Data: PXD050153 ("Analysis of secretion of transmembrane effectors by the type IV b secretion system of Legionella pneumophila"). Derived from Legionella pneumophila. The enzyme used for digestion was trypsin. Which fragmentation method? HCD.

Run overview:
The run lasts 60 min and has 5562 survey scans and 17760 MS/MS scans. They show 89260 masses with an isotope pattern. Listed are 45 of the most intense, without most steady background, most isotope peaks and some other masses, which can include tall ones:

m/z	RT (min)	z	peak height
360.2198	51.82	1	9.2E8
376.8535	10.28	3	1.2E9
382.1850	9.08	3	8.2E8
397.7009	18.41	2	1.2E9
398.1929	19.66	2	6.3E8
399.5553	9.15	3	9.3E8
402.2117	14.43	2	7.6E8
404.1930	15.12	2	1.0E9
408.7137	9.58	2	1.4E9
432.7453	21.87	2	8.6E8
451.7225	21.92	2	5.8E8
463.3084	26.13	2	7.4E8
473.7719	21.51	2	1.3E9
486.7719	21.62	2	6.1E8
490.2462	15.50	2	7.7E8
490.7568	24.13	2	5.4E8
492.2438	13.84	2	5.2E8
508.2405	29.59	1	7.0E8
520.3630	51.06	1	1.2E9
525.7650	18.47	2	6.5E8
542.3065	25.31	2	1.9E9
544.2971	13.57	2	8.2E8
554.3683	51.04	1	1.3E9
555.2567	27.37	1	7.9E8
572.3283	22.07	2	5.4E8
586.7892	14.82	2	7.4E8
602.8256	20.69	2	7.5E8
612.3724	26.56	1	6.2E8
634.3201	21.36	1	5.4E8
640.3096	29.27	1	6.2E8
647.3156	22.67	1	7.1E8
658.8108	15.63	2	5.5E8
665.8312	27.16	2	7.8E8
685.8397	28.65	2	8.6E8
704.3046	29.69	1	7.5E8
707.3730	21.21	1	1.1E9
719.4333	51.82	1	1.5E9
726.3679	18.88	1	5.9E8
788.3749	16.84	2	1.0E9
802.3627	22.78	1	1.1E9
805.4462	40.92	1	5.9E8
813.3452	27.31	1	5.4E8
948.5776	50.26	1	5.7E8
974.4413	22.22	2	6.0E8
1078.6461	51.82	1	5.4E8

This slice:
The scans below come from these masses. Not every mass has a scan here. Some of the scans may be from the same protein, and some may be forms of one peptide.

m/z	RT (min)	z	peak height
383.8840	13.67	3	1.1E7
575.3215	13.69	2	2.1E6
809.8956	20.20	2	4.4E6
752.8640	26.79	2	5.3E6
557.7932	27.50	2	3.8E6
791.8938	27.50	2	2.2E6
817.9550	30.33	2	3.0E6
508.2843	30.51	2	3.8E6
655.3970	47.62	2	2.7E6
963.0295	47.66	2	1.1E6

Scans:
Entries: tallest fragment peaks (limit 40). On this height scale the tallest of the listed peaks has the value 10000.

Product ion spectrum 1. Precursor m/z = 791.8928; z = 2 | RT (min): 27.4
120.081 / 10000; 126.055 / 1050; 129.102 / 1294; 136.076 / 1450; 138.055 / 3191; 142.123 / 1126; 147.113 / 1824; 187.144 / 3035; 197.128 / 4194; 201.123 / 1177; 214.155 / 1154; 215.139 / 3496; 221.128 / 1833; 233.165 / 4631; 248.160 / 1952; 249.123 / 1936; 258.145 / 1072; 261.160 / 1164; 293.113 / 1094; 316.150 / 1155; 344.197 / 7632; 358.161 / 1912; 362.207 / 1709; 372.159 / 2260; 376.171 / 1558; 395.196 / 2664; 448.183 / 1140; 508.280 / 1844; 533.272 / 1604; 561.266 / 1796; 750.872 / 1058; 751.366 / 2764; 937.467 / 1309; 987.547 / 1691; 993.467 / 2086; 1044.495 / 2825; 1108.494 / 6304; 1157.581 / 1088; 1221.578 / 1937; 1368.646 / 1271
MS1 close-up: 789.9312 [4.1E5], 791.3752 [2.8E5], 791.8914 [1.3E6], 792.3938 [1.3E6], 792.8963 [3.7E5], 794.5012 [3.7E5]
Sequence: ITFIDNQNELM(ox)TK
Match probability: 0.99
Alternative assignments: none
Ions assigned: 120.081 immonium F, 129.102 y1-H2O, 147.113 y1, 187.144 a2, 197.128 b2-H2O, 215.139 b2, 221.128 TF-CO internal, 233.165 FI-CO internal, 248.160 y2, 249.123 TF internal, 261.160 FI internal, 344.197 b3-H2O, 362.207 b3, 395.196 y3, 508.280 y4, 751.366 y6, 993.467 y8, 1044.495 y9-CH4SO, 1108.494 y9, 1157.581 y10-CH4SO, 1221.578 y10, 1368.646 y11

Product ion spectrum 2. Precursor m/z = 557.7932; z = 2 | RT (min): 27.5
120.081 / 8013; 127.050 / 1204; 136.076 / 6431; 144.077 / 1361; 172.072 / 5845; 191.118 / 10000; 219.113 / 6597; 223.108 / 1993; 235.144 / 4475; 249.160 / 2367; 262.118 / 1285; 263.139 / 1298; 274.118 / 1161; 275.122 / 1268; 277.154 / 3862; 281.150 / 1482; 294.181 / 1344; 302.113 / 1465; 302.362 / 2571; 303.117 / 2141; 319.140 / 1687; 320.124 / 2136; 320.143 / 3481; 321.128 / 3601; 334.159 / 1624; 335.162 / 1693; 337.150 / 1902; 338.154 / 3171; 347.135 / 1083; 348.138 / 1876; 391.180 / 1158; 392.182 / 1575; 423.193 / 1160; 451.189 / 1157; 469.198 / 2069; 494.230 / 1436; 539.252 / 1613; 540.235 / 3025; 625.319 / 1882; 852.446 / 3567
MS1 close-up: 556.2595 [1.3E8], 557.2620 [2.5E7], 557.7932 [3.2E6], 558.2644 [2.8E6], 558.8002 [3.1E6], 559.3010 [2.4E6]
Sequence: VYNLTTEFK
Match probability: 0.90
Alternative assignments: none
Ions assigned: 120.081 immonium F, 136.076 immonium Y, 235.144 a2, 263.139 b2, 277.154 y2-NH3, 294.181 y2, 625.319 y5, 852.446 y7

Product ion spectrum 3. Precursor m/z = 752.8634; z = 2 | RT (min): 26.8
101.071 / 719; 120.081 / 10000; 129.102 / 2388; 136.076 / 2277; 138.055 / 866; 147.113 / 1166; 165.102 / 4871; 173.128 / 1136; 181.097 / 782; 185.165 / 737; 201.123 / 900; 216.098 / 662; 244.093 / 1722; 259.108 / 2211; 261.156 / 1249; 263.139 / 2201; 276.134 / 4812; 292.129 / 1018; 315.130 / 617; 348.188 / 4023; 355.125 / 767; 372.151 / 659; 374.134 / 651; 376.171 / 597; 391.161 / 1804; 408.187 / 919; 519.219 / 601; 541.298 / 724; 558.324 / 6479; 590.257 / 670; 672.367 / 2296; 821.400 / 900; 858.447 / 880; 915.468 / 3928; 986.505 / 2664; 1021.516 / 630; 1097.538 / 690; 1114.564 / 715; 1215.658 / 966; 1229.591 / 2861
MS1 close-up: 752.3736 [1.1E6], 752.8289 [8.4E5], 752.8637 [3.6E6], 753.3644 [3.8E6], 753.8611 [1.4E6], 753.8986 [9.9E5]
Sequence: FQDQAGWNPISNK
Match probability: 0.99
Alternative assignments: none
Ions assigned: 101.071 immonium Q, 120.081 immonium F, 129.102 y1-H2O, 147.113 y1, 173.128 IS-CO internal, 201.123 IS internal, 216.098 QD-CO internal, 244.093 QD internal, 259.108 b2-NH3, 261.156 y2, 276.134 b2, 315.130 DQA internal, 348.188 y3, 372.151 QDQ internal, 374.134 b3-NH3, 391.161 b3, 519.219 b4, 541.298 y5-NH3, 558.324 y5, 590.257 b5, 672.367 y6, 858.447 y7, 915.468 y8, 986.505 y9, 1097.538 y10-NH3, 1114.564 y10, 1229.591 y11

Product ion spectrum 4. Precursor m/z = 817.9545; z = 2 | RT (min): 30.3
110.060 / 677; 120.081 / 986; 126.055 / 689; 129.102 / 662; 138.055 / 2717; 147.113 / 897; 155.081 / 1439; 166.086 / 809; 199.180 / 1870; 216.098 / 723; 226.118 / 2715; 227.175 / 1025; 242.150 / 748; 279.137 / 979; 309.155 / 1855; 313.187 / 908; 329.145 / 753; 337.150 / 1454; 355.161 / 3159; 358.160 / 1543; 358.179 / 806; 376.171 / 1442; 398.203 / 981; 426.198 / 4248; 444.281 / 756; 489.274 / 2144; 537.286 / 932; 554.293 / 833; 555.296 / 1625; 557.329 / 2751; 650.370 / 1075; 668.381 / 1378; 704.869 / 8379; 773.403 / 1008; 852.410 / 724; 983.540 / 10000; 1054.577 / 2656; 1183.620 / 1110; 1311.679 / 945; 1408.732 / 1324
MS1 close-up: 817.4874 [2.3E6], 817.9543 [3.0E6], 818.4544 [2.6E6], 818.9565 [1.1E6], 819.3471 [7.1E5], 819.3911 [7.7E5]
Sequence: ILPGAEAPLSEPEAIK
Match probability: 0.99
Alternative assignments: none
Ions assigned: 129.102 y1-H2O, 147.113 y1, 155.081 PG internal, 199.180 a2, 226.118 PGA internal, 227.175 b2, 329.145 GAEA internal, 355.161 PGAE internal, 426.198 PGAEA internal, 557.329 y5, 704.869 y14++, 773.403 y7, 983.540 y9, 1054.577 y10, 1183.620 y11, 1311.679 y13, 1408.732 y14

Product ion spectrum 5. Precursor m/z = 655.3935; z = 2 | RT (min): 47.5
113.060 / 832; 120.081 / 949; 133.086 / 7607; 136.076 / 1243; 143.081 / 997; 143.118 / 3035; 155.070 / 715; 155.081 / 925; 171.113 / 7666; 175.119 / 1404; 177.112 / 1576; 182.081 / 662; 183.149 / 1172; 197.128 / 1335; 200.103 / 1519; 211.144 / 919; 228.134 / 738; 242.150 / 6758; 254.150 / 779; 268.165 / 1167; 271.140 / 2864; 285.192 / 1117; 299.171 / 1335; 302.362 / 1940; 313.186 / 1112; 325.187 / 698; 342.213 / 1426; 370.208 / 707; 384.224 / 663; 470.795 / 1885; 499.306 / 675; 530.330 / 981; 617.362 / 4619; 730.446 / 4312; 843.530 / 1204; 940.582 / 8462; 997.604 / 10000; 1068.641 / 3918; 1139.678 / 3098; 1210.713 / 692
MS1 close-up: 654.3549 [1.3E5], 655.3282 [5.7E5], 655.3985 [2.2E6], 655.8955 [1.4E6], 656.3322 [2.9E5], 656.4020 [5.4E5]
Sequence: VAAAGPLLSLLER
Match probability: 0.50
Alternative assignments: VAAAGPILSLLER, probability 0.50
I/L variants: identical fragment masses.
Ions assigned (best match): 143.081 AA internal, 143.118 a2, 155.081 GP internal, 171.113 b2, 175.119 y1, 183.149 PL-CO internal, 200.103 AAG internal, 211.144 PL internal, 242.150 b3, 268.165 GPL internal, 271.140 AAAG internal, 285.192 a4, 313.186 b4, 342.213 a5, 370.208 b5, 470.795 y8++, 499.306 y9++, 530.330 y4, 617.362 y5, 730.446 y6, 843.530 y7, 940.582 y8, 997.604 y9, 1068.641 y10, 1139.678 y11, 1210.713 y12

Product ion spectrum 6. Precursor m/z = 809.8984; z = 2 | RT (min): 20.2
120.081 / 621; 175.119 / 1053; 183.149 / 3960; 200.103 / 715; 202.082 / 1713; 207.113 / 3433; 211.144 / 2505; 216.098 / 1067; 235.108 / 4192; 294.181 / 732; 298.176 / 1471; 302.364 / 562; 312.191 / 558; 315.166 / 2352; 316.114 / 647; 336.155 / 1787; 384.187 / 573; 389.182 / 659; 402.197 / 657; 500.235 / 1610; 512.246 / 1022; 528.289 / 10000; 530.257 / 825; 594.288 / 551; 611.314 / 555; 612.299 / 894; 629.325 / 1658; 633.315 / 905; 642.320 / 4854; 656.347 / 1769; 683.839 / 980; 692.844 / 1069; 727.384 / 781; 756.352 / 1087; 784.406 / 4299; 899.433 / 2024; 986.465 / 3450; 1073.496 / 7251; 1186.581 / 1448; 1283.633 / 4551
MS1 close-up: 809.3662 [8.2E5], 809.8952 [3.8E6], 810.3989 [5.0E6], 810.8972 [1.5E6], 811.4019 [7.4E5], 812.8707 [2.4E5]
Sequence: SFTPLSSDGAQPQQR
Match probability: 0.99
Alternative assignments: none
Ions assigned: 120.081 immonium F, 175.119 y1, 183.149 PL-CO internal, 200.103 AQ internal, 207.113 a2, 211.144 PL internal, 235.108 b2, 294.181 TPL-H2O internal, 298.176 PLS internal, 312.191 TPL internal, 336.155 b3, 500.235 PLSSD internal, 528.289 y4, 642.320 y12++, 656.347 y5, 683.839 y13-H2O++, 692.844 y13++, 727.384 y6, 784.406 y7, 899.433 y8, 986.465 y9, 1073.496 y10, 1186.581 y11, 1283.633 y12

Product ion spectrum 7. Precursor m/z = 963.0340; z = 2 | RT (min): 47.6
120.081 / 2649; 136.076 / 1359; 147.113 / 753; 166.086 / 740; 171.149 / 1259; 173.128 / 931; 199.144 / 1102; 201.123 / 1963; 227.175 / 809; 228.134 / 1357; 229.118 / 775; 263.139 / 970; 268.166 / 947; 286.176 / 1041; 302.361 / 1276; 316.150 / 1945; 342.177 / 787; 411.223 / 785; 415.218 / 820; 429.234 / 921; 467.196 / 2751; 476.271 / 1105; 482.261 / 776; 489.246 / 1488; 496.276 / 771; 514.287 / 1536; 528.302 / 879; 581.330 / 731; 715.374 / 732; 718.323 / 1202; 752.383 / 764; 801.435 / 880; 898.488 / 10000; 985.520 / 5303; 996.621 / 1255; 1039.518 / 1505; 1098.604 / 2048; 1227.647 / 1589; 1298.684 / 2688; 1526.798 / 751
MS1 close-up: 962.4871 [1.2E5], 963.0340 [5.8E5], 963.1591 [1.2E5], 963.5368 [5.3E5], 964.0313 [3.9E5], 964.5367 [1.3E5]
Sequence: VVSLDIAELSPPLDSELK
Match probability: 0.90
Alternative assignments: none
Ions assigned: 147.113 y1, 171.149 a2, 173.128 SL-CO internal, 199.144 b2, 201.123 SL internal, 229.118 LD internal, 268.166 b3-H2O, 286.176 b3, 316.150 SLD internal, 415.218 VSLD internal, 429.234 SLDI internal, 476.271 y4, 496.276 b5-H2O, 514.287 b5, 801.435 y7, 898.488 y8, 985.520 y9, 1098.604 y10, 1227.647 y11, 1298.684 y12, 1526.798 y14

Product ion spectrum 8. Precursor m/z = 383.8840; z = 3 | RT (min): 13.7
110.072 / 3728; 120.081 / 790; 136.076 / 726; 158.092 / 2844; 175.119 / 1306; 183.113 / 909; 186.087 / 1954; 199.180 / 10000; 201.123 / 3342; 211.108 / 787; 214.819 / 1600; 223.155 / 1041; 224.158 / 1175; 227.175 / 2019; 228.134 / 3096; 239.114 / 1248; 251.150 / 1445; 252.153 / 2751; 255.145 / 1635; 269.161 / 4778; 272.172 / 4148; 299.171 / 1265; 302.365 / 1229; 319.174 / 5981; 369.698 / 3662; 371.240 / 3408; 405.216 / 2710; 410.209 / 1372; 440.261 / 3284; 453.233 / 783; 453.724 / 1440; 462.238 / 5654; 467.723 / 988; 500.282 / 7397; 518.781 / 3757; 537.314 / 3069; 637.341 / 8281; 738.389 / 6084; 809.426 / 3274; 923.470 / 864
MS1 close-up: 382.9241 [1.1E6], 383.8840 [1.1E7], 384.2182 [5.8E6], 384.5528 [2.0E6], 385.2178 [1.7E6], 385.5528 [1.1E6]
Sequence: ILNATHEVPR
Match probability: 0.99
Alternative assignments: none
Ions assigned: 110.072 immonium H, 158.092 y1-NH3, 175.119 y1, 186.087 NA internal, 199.180 a2, 227.175 b2, 228.134 LN internal, 239.114 TH internal, 255.145 y2-NH3, 272.172 y2, 299.171 LNA internal, 319.174 y5++, 369.698 y6++, 371.240 y3, 405.216 y7++, 453.233 y8-H2O++, 453.724 y8-NH3++, 462.238 y8++, 500.282 y4, 518.781 y9++, 637.341 y5, 738.389 y6, 809.426 y7, 923.470 y8

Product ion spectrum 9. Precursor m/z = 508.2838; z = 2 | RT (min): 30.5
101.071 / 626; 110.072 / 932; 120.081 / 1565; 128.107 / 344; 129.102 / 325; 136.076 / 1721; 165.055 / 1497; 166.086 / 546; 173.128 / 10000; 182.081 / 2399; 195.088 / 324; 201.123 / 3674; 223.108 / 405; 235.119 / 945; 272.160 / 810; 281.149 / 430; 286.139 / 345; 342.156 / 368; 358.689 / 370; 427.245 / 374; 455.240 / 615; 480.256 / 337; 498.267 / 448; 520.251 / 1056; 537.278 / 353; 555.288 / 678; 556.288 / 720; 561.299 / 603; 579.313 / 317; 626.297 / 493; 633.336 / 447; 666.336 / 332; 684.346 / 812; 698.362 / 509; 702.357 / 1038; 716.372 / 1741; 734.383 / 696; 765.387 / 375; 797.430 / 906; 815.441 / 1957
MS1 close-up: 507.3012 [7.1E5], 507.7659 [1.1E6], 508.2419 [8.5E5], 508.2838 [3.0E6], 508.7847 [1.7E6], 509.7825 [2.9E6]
Sequence: TVLFGHTQL
Match probability: 0.99
Alternative assignments: none
Ions assigned: 101.071 immonium Q, 110.072 immonium H, 120.081 immonium F, 173.128 a2, 195.088 GH internal, 201.123 b2, 342.156 FGH internal, 455.240 LFGH internal, 480.256 y4-H2O, 498.267 y4, 537.278 y5-H2O, 555.288 y5, 684.346 y6-H2O, 702.357 y6, 797.430 y7-H2O, 815.441 y7

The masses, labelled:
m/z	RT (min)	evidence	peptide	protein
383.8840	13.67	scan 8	ILNATHEVPR	Threonylcarbamoyl-AMP synthase (A0A2S6F8U8)
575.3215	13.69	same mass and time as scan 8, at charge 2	ILNATHEVPR	Threonylcarbamoyl-AMP synthase (A0A2S6F8U8)
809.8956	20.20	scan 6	SFTPLSSDGAQPQQR	DotU family type IV/VI secretion system protein (A0A2S6F5V5)
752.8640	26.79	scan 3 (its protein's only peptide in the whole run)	FQDQAGWNPISNK	Type II secretion system protein H (A0AAN5T9Q4) (rests on one peptide)
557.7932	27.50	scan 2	VYNLTTEFK	DotU family type IV/VI secretion system protein (A0A2S6F5V5)
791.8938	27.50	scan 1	ITFIDNQNELM(ox)TK	hutG
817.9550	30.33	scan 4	ILPGAEAPLSEPEAIK	Threonylcarbamoyl-AMP synthase (A0A2S6F8U8)
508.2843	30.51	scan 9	TVLFGHTQL	DotU family type IV/VI secretion system protein (A0A2S6F5V5)
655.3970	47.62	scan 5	VAAAGPLLSLLER (I or L uncertain)	DotU family type IV/VI secretion system protein (A0A2S6F5V5)
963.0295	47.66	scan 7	VVSLDIAELSPPLDSELK	hutG

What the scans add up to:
- Scans 1 and 7: 2 peptides of Formimidoylglutamase (hutG, Q5ZXM2). These scans cover residues 32-44 and 286-303 of its 319 residues.
- Scans 2, 5, 6 and 9: 4 peptides of DotU family type IV/VI secretion system protein (C3928_02970, A0A2S6F5V5). These scans cover residues 42-54, 114-137 and 248-256 of its 261 residues.
- Scans 4 and 8: 2 peptides of Threonylcarbamoyl-AMP synthase (JBJ86_01445, A0A2S6F8U8). These scans cover residues 115-124 and 161-176 of its 221 residues.